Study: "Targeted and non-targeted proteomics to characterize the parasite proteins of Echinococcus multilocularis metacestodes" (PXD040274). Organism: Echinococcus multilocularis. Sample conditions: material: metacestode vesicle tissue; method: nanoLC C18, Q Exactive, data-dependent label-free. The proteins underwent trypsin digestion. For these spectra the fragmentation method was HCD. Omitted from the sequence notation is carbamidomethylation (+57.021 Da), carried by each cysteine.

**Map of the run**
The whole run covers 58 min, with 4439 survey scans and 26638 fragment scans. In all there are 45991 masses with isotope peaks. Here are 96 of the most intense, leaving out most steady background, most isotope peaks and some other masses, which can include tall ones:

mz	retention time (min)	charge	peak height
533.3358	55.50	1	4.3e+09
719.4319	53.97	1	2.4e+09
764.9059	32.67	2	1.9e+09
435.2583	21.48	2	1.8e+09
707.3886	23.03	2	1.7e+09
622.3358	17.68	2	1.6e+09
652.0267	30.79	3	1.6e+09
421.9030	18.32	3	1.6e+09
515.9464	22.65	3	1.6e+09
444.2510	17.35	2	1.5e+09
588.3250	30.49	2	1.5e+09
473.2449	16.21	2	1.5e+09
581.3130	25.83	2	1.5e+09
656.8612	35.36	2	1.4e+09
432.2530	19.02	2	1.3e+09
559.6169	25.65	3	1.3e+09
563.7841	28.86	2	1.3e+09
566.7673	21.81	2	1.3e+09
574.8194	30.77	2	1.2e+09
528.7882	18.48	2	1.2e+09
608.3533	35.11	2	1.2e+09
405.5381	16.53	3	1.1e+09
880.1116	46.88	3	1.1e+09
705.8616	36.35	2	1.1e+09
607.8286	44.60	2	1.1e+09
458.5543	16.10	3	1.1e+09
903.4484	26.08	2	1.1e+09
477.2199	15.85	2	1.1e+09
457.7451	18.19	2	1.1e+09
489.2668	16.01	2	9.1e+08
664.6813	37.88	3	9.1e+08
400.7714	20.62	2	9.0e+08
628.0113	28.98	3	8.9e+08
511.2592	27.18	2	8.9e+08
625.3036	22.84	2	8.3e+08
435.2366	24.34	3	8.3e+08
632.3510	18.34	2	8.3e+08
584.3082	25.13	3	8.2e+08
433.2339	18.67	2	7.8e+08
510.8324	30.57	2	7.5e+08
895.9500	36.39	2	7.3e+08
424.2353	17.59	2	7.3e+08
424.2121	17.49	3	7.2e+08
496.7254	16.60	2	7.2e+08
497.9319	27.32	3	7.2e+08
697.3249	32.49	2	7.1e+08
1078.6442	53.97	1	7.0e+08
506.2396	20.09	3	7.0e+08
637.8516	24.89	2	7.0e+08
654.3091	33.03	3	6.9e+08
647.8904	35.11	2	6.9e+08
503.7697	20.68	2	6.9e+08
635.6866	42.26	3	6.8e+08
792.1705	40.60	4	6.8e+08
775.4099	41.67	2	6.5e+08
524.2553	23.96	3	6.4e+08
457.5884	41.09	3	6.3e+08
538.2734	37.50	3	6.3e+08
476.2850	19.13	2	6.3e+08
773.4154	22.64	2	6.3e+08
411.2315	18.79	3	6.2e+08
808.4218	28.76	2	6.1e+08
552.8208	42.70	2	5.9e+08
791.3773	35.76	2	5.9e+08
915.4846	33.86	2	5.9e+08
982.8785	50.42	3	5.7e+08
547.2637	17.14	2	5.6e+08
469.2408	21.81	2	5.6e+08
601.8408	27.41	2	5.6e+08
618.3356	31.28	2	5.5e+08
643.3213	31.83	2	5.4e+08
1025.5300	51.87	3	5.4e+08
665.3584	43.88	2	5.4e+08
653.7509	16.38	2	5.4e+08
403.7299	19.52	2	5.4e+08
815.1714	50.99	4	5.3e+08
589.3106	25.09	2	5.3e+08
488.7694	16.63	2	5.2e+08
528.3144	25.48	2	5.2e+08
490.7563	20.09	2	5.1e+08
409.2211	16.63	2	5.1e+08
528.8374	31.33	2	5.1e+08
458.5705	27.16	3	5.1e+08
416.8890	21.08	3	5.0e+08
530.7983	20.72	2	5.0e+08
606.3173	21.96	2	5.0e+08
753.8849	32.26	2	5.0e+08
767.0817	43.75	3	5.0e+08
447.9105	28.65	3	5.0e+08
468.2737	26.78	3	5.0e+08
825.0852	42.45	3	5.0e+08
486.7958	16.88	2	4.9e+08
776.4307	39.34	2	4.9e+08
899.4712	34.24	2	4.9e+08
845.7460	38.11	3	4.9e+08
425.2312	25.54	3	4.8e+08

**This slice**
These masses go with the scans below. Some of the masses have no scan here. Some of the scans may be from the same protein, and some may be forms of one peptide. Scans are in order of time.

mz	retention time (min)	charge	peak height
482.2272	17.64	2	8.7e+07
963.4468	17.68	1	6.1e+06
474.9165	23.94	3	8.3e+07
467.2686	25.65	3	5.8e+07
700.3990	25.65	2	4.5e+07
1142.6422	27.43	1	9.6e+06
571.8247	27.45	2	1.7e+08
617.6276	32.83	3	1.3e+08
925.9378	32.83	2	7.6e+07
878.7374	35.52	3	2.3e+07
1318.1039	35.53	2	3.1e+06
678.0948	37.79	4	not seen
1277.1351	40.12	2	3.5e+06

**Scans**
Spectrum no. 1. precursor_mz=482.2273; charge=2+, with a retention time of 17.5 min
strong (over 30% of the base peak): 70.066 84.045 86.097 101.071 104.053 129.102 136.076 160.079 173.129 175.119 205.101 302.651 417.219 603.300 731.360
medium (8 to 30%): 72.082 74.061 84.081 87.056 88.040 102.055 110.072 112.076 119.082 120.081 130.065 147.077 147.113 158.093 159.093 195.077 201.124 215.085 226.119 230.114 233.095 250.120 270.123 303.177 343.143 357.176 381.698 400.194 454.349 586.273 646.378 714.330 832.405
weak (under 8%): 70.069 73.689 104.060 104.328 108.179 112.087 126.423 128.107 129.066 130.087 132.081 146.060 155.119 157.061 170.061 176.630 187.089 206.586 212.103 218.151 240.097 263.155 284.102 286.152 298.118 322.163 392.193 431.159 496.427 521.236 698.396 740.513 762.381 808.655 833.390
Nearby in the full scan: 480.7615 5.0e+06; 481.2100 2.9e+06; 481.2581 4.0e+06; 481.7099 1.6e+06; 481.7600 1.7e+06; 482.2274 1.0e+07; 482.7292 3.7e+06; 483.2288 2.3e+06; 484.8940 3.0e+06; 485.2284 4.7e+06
Candidates:
1. MTQWNGAR (prob. 0.99)
From: Gelsolin (EmuJ_000882300, A0A068Y9I0)
Ion assignments:
ion	m/z
imm. T	74.061
imm. Q-NH3	84.045
imm. N	87.056
imm. Q	101.071
imm. M	104.053
imm. R-NH3	112.087
y1-NH3	158.093
imm. W	159.093
y1	175.119
a2	205.101
b2-H2O	215.085
b2	233.095
y3-NH3	286.152
y3	303.177
b3-H2O	343.143
y4-NH3	400.194
y4	417.219
y5-NH3	586.273
y5	603.300
y6-NH3	714.330
y6	731.360
y7	832.405

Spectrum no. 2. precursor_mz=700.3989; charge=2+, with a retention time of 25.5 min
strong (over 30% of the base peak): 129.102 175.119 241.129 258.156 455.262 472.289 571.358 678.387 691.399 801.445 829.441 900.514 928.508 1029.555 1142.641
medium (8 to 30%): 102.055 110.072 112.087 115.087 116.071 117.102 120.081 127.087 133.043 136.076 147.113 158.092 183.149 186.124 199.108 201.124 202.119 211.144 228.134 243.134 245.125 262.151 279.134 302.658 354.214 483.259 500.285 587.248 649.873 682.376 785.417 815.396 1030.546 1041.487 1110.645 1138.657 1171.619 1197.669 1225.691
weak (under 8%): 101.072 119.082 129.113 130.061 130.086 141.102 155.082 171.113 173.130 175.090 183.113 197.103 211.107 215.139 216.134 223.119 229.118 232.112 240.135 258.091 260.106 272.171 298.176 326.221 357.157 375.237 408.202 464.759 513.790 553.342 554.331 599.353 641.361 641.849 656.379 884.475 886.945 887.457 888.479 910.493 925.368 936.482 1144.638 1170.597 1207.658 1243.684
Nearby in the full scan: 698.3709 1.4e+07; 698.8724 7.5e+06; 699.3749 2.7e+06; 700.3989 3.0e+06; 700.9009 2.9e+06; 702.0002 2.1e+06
Candidates:
1. TRIEVTEVPISR (prob. 0.99)
From: Gelsolin (EmuJ_000882300, A0A068Y9I0)
Ion assignments:
ion	m/z
imm. E	102.055
imm. R-NH3	112.087
imm. R	129.113
y1-NH3	158.092
VT-CO internal	173.130
y1	175.119
VT-H2O internal	183.113
PI-CO internal	183.149
VT internal	201.124
EV-H2O internal	211.107
PI internal	211.144
IE-CO internal	215.139
EV internal	229.118
b2-NH3	241.129
IE internal	243.134
y2-NH3	245.125
b2	258.156
y2	262.151
PIS internal	298.176
b3-NH3	354.214
y3	375.237
y4-NH3	455.262
b8++	464.759
y4	472.289
b4-NH3	483.259
b4	500.285
y5-H2O	553.342
y5-NH3	554.331
y5	571.358
b5	599.353
y11-NH3++	641.361
y11++	649.873
precursor-H2O++	691.399
y7	801.445
b7	829.441
y8	900.514
b8-H2O	910.493
b8	928.508
y9	1029.555
a10	1110.645
b10	1138.657
y10	1142.641
b11-H2O	1207.658
b11	1225.691

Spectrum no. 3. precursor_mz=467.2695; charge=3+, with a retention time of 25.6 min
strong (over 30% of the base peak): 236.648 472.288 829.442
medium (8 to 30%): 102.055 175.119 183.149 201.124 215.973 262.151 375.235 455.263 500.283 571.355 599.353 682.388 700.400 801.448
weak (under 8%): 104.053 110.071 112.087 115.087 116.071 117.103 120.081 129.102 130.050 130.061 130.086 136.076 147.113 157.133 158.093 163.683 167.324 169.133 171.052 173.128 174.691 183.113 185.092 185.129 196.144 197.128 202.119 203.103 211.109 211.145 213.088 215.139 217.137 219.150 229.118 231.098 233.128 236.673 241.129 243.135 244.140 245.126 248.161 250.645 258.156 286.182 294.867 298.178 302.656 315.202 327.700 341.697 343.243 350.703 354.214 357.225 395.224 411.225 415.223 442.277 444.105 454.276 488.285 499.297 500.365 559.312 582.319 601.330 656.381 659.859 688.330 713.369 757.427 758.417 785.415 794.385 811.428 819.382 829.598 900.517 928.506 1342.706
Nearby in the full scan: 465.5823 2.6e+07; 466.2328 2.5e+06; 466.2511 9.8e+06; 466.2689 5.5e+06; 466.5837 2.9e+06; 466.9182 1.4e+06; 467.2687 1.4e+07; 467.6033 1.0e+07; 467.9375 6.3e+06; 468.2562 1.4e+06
The same neutral mass as scan 2, in a different charge state and at about the same time. Recurring here: that scan's b8, y1, y2, y3, y4, y5, y7 and y8.
Candidates:
1. TRIEVTEVPISR (prob. 0.99)
From: Gelsolin (EmuJ_000882300, A0A068Y9I0)
Ion assignments:
ion	m/z
imm. E	102.055
imm. R-NH3	112.087
y1-NH3	158.093
VP-CO internal	169.133
VT-CO internal	173.128
y1	175.119
VT-H2O internal	183.113
PI-CO internal	183.149
VP internal	197.128
VT internal	201.124
TE-CO internal	203.103
EV-H2O internal	211.109
PI internal	211.145
TE-H2O internal	213.088
IE-CO internal	215.139
EV internal	229.118
TE internal	231.098
y4++	236.648
b2-NH3	241.129
IE internal	243.135
y2-H2O	244.140
y2-NH3	245.126
b4++	250.645
b2	258.156
y2	262.151
y5++	286.182
PIS internal	298.178
b6-H2O++	341.697
a3	343.243
b6++	350.703
b3-NH3	354.214
y3-H2O	357.225
y3	375.235
b7++	415.223
y4-H2O	454.276
y4-NH3	455.263
y4	472.288
b4	500.283
y5	571.355
b5-NH3	582.319
b5	599.353
b6-H2O	682.388
b6	700.400
y7	801.448
b7-H2O	811.428
b7	829.442
y8	900.517
b8	928.506

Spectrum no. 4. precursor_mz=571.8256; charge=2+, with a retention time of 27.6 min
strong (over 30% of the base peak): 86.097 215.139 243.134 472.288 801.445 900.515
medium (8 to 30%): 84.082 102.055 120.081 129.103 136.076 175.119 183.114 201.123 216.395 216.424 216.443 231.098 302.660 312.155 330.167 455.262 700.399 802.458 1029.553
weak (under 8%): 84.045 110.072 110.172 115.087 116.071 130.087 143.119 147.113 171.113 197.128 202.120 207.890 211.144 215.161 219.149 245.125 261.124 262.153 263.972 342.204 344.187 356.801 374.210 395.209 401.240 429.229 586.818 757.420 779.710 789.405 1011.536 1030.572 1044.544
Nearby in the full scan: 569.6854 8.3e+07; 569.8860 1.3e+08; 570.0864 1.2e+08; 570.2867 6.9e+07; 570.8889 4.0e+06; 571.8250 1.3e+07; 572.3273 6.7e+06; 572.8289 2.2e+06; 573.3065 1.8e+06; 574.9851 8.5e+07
Relative to scan 2, the neutral mass is about 257.15 Da lighter. Recurring here: that scan's y1, y2, y4, y7, y8 and y9. Shifted by that mass: that scan's b4 to 243.134 (b2 here), b5 to 342.204 (b3 here).
Candidates:
1. IEVTEVPISR (prob. 0.99)
From: Gelsolin (EmuJ_000882300, A0A068Y9I0)
Ion assignments:
ion	m/z
imm. E-H2O	84.045
imm. L/I	86.097
imm. E	102.055
y1	175.119
VT-H2O internal	183.114
VP internal	197.128
VT internal	201.123
PI internal	211.144
a2	215.139
TE internal	231.098
b2	243.134
y2-NH3	245.125
y2	262.153
EVT-H2O internal	312.155
EVT internal	330.167
b3	342.204
y4-NH3	455.262
y4	472.288
y6	700.399
y7	801.445
y8	900.515
y9	1029.553

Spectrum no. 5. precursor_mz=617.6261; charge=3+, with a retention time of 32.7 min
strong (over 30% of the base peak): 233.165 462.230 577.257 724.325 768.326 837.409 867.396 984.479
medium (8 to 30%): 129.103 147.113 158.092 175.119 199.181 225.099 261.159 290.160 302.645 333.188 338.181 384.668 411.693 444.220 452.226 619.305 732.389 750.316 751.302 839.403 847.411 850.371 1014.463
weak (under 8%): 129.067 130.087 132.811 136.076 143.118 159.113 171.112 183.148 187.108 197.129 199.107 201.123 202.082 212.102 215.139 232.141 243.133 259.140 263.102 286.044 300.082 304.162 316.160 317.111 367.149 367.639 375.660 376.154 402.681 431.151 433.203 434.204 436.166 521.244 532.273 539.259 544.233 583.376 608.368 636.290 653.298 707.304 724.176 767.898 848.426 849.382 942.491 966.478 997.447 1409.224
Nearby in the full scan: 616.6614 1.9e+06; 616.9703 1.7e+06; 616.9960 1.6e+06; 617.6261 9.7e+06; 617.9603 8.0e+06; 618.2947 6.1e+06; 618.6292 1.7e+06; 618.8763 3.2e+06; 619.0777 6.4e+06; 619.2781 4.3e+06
Candidates:
1. HSLNSNDVFIFDEGTR (prob. 0.99)
From: Gelsolin (EmuJ_000882300, A0A068Y9I0)
Ion assignments:
ion	m/z
y1-NH3	158.092
y1	175.119
SL internal	201.123
NS internal	202.082
b2	225.099
FI-CO internal	233.165
y2-NH3	259.140
FI internal	261.159
FD internal	263.102
y3-NH3	316.160
SND internal	317.111
y3	333.188
b3	338.181
b7-H2O++	375.660
b7-NH3++	376.154
b7++	384.668
NSND internal	431.151
b8++	434.204
y4-H2O	444.220
b4	452.226
y4	462.230
b5-H2O	521.244
b5	539.259
y5	577.257
b6	653.298
y6-NH3	707.304
y6	724.325
b7-H2O	750.316
b7-NH3	751.302
b7	768.326
y7	837.409
a8	839.403
b8-H2O	849.382
b8-NH3	850.371
b8	867.396
y8	984.479
b9	1014.463

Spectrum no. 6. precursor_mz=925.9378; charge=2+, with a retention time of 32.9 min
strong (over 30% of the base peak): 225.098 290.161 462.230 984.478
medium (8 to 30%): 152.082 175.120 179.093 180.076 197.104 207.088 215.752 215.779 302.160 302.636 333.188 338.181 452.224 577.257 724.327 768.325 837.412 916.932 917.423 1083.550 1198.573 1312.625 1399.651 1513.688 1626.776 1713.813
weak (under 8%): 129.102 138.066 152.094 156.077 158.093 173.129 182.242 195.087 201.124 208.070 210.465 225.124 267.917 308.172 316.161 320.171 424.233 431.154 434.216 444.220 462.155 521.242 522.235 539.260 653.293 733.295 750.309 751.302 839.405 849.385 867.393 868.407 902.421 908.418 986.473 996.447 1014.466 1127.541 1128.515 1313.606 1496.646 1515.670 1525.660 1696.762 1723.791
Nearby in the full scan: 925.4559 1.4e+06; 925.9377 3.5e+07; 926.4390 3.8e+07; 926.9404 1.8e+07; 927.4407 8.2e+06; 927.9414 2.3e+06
Same neutral mass as scan 5, at another charge and at about the same time. Recurring here: scan 5's b9, y1, y3, y4, y5, y6, y7 and y8.
Candidates:
1. HSLNSNDVFIFDEGTR (prob. 0.99)
From: Gelsolin (EmuJ_000882300, A0A068Y9I0)
Ion assignments:
ion	m/z
y1-NH3	158.093
SL-CO internal	173.129
y1	175.120
a2	197.104
SL internal	201.124
b2-H2O	207.088
b2	225.098
y3-NH3	316.161
b3-H2O	320.171
y3	333.188
b3	338.181
a4	424.233
NSND internal	431.154
b4-H2O	434.216
y4-H2O	444.220
b4	452.224
y4	462.230
b5-H2O	521.242
b5-NH3	522.235
b5	539.260
y5	577.257
b6	653.293
y6	724.327
b7-H2O	750.309
b7-NH3	751.302
b7	768.325
y7	837.412
a8	839.405
b8-H2O	849.385
b8	867.393
precursor-H2O++	916.932
precursor-NH3++	917.423
y8	984.478
a9	986.473
b9-H2O	996.447
b9	1014.466
y9	1083.550
b10	1127.541
y10	1198.573
y11	1312.625
y12	1399.651
y13-NH3	1496.646
y13	1513.688
y14	1626.776
y15-NH3	1696.762
y15	1713.813

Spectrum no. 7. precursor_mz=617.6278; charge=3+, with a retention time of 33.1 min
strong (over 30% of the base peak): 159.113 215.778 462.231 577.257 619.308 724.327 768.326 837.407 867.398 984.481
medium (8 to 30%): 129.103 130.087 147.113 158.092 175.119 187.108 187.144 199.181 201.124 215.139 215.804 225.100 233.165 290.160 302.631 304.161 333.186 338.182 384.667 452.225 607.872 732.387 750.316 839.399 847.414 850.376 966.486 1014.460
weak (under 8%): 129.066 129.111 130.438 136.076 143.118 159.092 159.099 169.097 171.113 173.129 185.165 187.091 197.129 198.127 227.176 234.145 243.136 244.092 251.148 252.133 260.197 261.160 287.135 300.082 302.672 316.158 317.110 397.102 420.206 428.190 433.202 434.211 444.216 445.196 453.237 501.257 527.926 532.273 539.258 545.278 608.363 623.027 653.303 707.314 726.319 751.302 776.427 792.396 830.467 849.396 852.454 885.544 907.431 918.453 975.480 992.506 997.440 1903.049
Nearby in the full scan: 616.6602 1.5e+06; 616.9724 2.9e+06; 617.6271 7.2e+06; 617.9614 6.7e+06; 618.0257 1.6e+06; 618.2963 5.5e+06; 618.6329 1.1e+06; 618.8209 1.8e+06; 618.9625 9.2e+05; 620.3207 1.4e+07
The same neutral mass as scan 6, in a different charge state and at about the same time. Shared peaks include that scan's b9, y1, y3, y4, y5, y6, y7 and y8.
Candidates:
1. HSLNSNDVFIFDEGTR (prob. 0.99)
From: Gelsolin (EmuJ_000882300, A0A068Y9I0)
Ion assignments:
ion	m/z
y1-NH3	158.092
SL-CO internal	173.129
y1	175.119
SL internal	201.124
b2	225.100
FI-CO internal	233.165
FI internal	261.160
y3-NH3	316.158
SND internal	317.110
y3	333.186
b3	338.182
b7++	384.667
b4-H2O	434.211
y4-H2O	444.216
b4	452.225
y4	462.231
b5	539.258
y5	577.257
b6	653.303
y6	724.327
b7-H2O	750.316
b7-NH3	751.302
b7	768.326
y7	837.407
a8	839.399
b8-NH3	850.376
b8	867.398
y8	984.481
b9-NH3	997.440
b9	1014.460

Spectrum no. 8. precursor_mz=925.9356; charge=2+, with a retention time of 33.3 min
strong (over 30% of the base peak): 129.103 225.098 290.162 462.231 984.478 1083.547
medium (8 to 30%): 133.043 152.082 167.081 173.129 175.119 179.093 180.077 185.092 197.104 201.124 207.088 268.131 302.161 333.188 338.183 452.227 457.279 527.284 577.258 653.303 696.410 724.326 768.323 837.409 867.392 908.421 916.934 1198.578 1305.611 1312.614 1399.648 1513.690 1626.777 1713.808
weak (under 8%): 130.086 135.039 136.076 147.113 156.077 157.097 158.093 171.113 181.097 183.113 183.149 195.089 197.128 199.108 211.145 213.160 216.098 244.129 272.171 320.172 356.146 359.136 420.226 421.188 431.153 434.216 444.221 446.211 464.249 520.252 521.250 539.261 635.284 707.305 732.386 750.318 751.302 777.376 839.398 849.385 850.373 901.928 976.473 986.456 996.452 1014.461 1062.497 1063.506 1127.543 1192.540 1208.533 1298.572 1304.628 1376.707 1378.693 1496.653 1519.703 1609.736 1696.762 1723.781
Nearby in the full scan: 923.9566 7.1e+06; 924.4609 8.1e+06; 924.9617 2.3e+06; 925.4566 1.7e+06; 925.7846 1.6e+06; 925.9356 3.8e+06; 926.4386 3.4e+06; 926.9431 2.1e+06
The same neutral mass as scan 5, in a different charge state. Shared peaks include scan 5's b9, y1, y3, y4, y5, y6, y7 and y8.
Candidates:
1. HSLNSNDVFIFDEGTR (prob. 0.99)
From: Gelsolin (EmuJ_000882300, A0A068Y9I0)
Ion assignments:
ion	m/z
y1-NH3	158.093
SL-CO internal	173.129
y1	175.119
SL-H2O internal	183.113
a2	197.104
SL internal	201.124
b2-H2O	207.088
b2	225.098
b3-H2O	320.172
y3	333.188
b3	338.183
NSND internal	431.153
b4-H2O	434.216
y4-H2O	444.221
b4	452.227
y4	462.231
b5-H2O	521.250
b5	539.261
y5	577.258
b6-H2O	635.284
b6	653.303
y6-NH3	707.305
y6	724.326
b7-H2O	750.318
b7-NH3	751.302
b7	768.323
y7	837.409
a8	839.398
b8-H2O	849.385
b8-NH3	850.373
b8	867.392
precursor-H2O++	916.934
y8	984.478
b9-H2O	996.452
b9	1014.461
y9	1083.547
b10	1127.543
y10	1198.578
y11	1312.614
y12	1399.648
y13-NH3	1496.653
y13	1513.690
y14-NH3	1609.736
y14	1626.777
y15	1713.808

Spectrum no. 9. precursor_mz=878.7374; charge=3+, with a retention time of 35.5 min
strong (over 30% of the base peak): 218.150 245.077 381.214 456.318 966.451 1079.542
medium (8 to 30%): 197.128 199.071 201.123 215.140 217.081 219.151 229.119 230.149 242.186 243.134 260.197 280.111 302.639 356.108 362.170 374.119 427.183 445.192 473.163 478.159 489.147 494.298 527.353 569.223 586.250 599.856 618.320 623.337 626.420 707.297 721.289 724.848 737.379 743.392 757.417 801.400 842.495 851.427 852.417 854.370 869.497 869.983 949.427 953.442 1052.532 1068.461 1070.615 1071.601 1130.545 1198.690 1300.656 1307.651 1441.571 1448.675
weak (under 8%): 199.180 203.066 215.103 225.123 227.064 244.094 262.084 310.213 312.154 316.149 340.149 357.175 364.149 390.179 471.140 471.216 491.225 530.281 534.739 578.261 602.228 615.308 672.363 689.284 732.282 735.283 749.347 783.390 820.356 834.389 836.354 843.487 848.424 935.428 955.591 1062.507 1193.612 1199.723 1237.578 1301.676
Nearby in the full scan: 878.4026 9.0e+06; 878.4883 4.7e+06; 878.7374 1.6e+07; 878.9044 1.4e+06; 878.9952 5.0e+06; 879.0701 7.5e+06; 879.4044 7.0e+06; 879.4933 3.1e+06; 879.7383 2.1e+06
Candidates:
1. TKCTSEFVDEEDLLDNNELYAK as its M+1 isotope (prob. 0.99)
From: Gelsolin (EmuJ_000882300, A0A068Y9I0)
Ion assignments:
ion	m/z
y2-NH3	201.123
y2	218.150
b2	230.149
DEE-H2O internal	356.108
NEL internal	357.175
FVD internal	362.170
SEF internal	364.149
DEE internal	374.119
y3	381.214
b3	390.179
NNEL internal	471.216
DNNE internal	473.163
CTSE internal	478.159
DEED internal	489.147
b4	491.225
y4	494.298
b9++	534.739
b5	578.261
y5	623.337
b6-H2O	689.284
b6	707.297
b12++	721.289
y6	737.379
b14++	834.389
b7-H2O	836.354
y7	851.427
b7	854.370
b8-H2O	935.428
y8-NH3	949.427
b8	953.442
y8	966.451
y9-NH3	1062.507
b9	1068.461
y9	1079.542
y11	1307.651
b12	1441.571

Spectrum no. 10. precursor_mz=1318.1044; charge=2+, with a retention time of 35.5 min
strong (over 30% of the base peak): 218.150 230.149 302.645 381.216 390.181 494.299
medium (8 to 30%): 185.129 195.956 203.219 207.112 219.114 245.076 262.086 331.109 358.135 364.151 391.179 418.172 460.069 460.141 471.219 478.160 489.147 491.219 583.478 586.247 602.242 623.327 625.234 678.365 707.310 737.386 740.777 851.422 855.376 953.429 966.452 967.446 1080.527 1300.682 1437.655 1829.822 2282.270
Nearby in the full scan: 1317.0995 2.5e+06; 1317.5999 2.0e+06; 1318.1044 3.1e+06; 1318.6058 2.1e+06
Candidates:
1. TKCTSEFVDEEDLLDNNELYAK as its M+2 isotope (prob. 0.98)
From: Gelsolin (EmuJ_000882300, A0A068Y9I0)
Ion assignments:
ion	m/z
y2	218.150
b2	230.149
NNE internal	358.135
SEF internal	364.151
y3	381.216
b3	390.181
NNEL internal	471.219
CTSE internal	478.160
DEED internal	489.147
b4	491.219
y4	494.299
y5	623.327
b6	707.310
y6	737.386
y7	851.422
b8	953.429
y8	966.452

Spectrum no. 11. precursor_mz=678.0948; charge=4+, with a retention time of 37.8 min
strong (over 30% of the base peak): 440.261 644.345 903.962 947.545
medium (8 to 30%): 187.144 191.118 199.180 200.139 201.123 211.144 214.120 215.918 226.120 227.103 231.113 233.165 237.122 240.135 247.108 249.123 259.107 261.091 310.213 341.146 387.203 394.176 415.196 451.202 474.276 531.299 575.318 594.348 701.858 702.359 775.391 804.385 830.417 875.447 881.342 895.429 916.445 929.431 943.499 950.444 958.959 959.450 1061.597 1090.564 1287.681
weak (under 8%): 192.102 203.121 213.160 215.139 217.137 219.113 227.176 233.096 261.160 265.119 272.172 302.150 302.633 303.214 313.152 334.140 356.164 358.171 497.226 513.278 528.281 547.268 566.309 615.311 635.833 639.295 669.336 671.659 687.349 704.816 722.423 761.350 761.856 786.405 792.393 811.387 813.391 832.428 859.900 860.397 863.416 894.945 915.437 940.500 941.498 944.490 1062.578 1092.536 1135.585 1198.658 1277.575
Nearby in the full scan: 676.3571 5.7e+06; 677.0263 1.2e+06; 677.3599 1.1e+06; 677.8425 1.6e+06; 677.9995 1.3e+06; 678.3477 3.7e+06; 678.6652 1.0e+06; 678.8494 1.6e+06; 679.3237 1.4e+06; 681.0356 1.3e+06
Candidates:
1. EFGVLSGNVGSLFDPENPQKYQKR (prob. 0.99)
From: Gelsolin (EmuJ_000882300, A0A068Y9I0)
Ion assignments:
ion	m/z
a2	249.123
b2-H2O	259.107
y2	303.214
b3	334.140
PEN internal	341.146
SGNV internal	358.171
b4-H2O	415.196
y7++	474.276
b5-H2O	528.281
y8++	531.299
b6-H2O	615.311
y10-NH3++	635.833
y10++	644.345
y11++	701.858
y5	722.423
y12++	775.391
b8	804.385
y14++	875.447
y15-H2O++	894.945
y15++	903.962
y16-H2O++	944.490
y7	947.545
y8	1061.597
y10	1287.681
Apparently also in the isolation window: YTFLQFDPAPR (2+, m/z 677.84): b2 265.119, y2 272.172, y4 440.261, y6 702.359, y7 830.417, y8 943.499, y9 1090.564

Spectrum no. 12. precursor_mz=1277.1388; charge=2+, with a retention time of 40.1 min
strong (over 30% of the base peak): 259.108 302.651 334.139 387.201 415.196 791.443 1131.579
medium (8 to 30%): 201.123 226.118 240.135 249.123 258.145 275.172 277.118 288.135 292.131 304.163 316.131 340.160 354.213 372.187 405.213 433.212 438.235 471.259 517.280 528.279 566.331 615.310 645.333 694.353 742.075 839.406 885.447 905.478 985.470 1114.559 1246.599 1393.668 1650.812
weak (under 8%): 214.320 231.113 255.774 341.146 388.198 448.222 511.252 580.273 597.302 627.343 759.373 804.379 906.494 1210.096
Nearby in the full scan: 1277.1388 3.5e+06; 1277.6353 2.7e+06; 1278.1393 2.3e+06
Relative to scan 11, this peptide measures about 156.09 Da lighter. The peaks in common include that scan's b3 and b8. Shifted by that mass: scan 11's y5 to 566.331 (y4 here), y7 to 791.443 (y6 here), y10 to 1131.579 (y9 here).
Candidates:
1. EFGVLSGNVGSLFDPENPQKYQK (prob. 0.99)
From: Gelsolin (EmuJ_000882300, A0A068Y9I0)
Ion assignments:
ion	m/z
LS internal	201.123
PQ internal	226.118
a2	249.123
y2-NH3	258.145
b2-H2O	259.108
y2	275.172
b2	277.118
YQ internal	292.131
FGV internal	304.163
b3-H2O	316.131
b3	334.139
NPQ internal	340.160
PEN internal	341.146
PQK internal	354.213
LSGN internal	372.187
a4	405.213
b4-H2O	415.196
b4	433.212
y3	438.235
PQKY internal	517.280
b5-H2O	528.279
y4	566.331
b6-H2O	615.310
PQKYQ internal	645.333
PENPQK internal	694.353
y6	791.443
b8	804.379
b9-H2O	885.447
y7	905.478
y9-NH3	1114.559
y9	1131.579
y10	1246.599
y11	1393.668
y14	1650.812

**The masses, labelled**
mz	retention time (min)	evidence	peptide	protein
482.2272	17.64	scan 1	MTQWNGAR	Gelsolin (A0A068Y9I0)
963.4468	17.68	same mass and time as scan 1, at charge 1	MTQWNGAR	Gelsolin (A0A068Y9I0)
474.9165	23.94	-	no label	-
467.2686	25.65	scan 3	TRIEVTEVPISR	Gelsolin (A0A068Y9I0)
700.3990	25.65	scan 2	TRIEVTEVPISR	Gelsolin (A0A068Y9I0)
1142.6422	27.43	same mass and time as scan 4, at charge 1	IEVTEVPISR	Gelsolin (A0A068Y9I0)
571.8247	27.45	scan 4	IEVTEVPISR	Gelsolin (A0A068Y9I0)
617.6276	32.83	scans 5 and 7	HSLNSNDVFIFDEGTR	Gelsolin (A0A068Y9I0)
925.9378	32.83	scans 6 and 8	HSLNSNDVFIFDEGTR	Gelsolin (A0A068Y9I0)
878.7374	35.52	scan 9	TKCTSEFVDEEDLLDNNELYAK as its M+1 isotope	Gelsolin (A0A068Y9I0)
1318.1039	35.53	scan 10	TKCTSEFVDEEDLLDNNELYAK as its M+2 isotope	Gelsolin (A0A068Y9I0)
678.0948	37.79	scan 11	EFGVLSGNVGSLFDPENPQKYQKR	Gelsolin (A0A068Y9I0)
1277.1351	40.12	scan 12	EFGVLSGNVGSLFDPENPQKYQK	Gelsolin (A0A068Y9I0)

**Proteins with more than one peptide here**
- Scans 1, 2, 3, 4, 5, 6, 7, 8, 9, 10, 11 and 12: 7 peptides of Gelsolin (EmuJ_000882300, A0A068Y9I0). These scans cover residues 136-159, 170-205 and 227-248 of its 364 residues.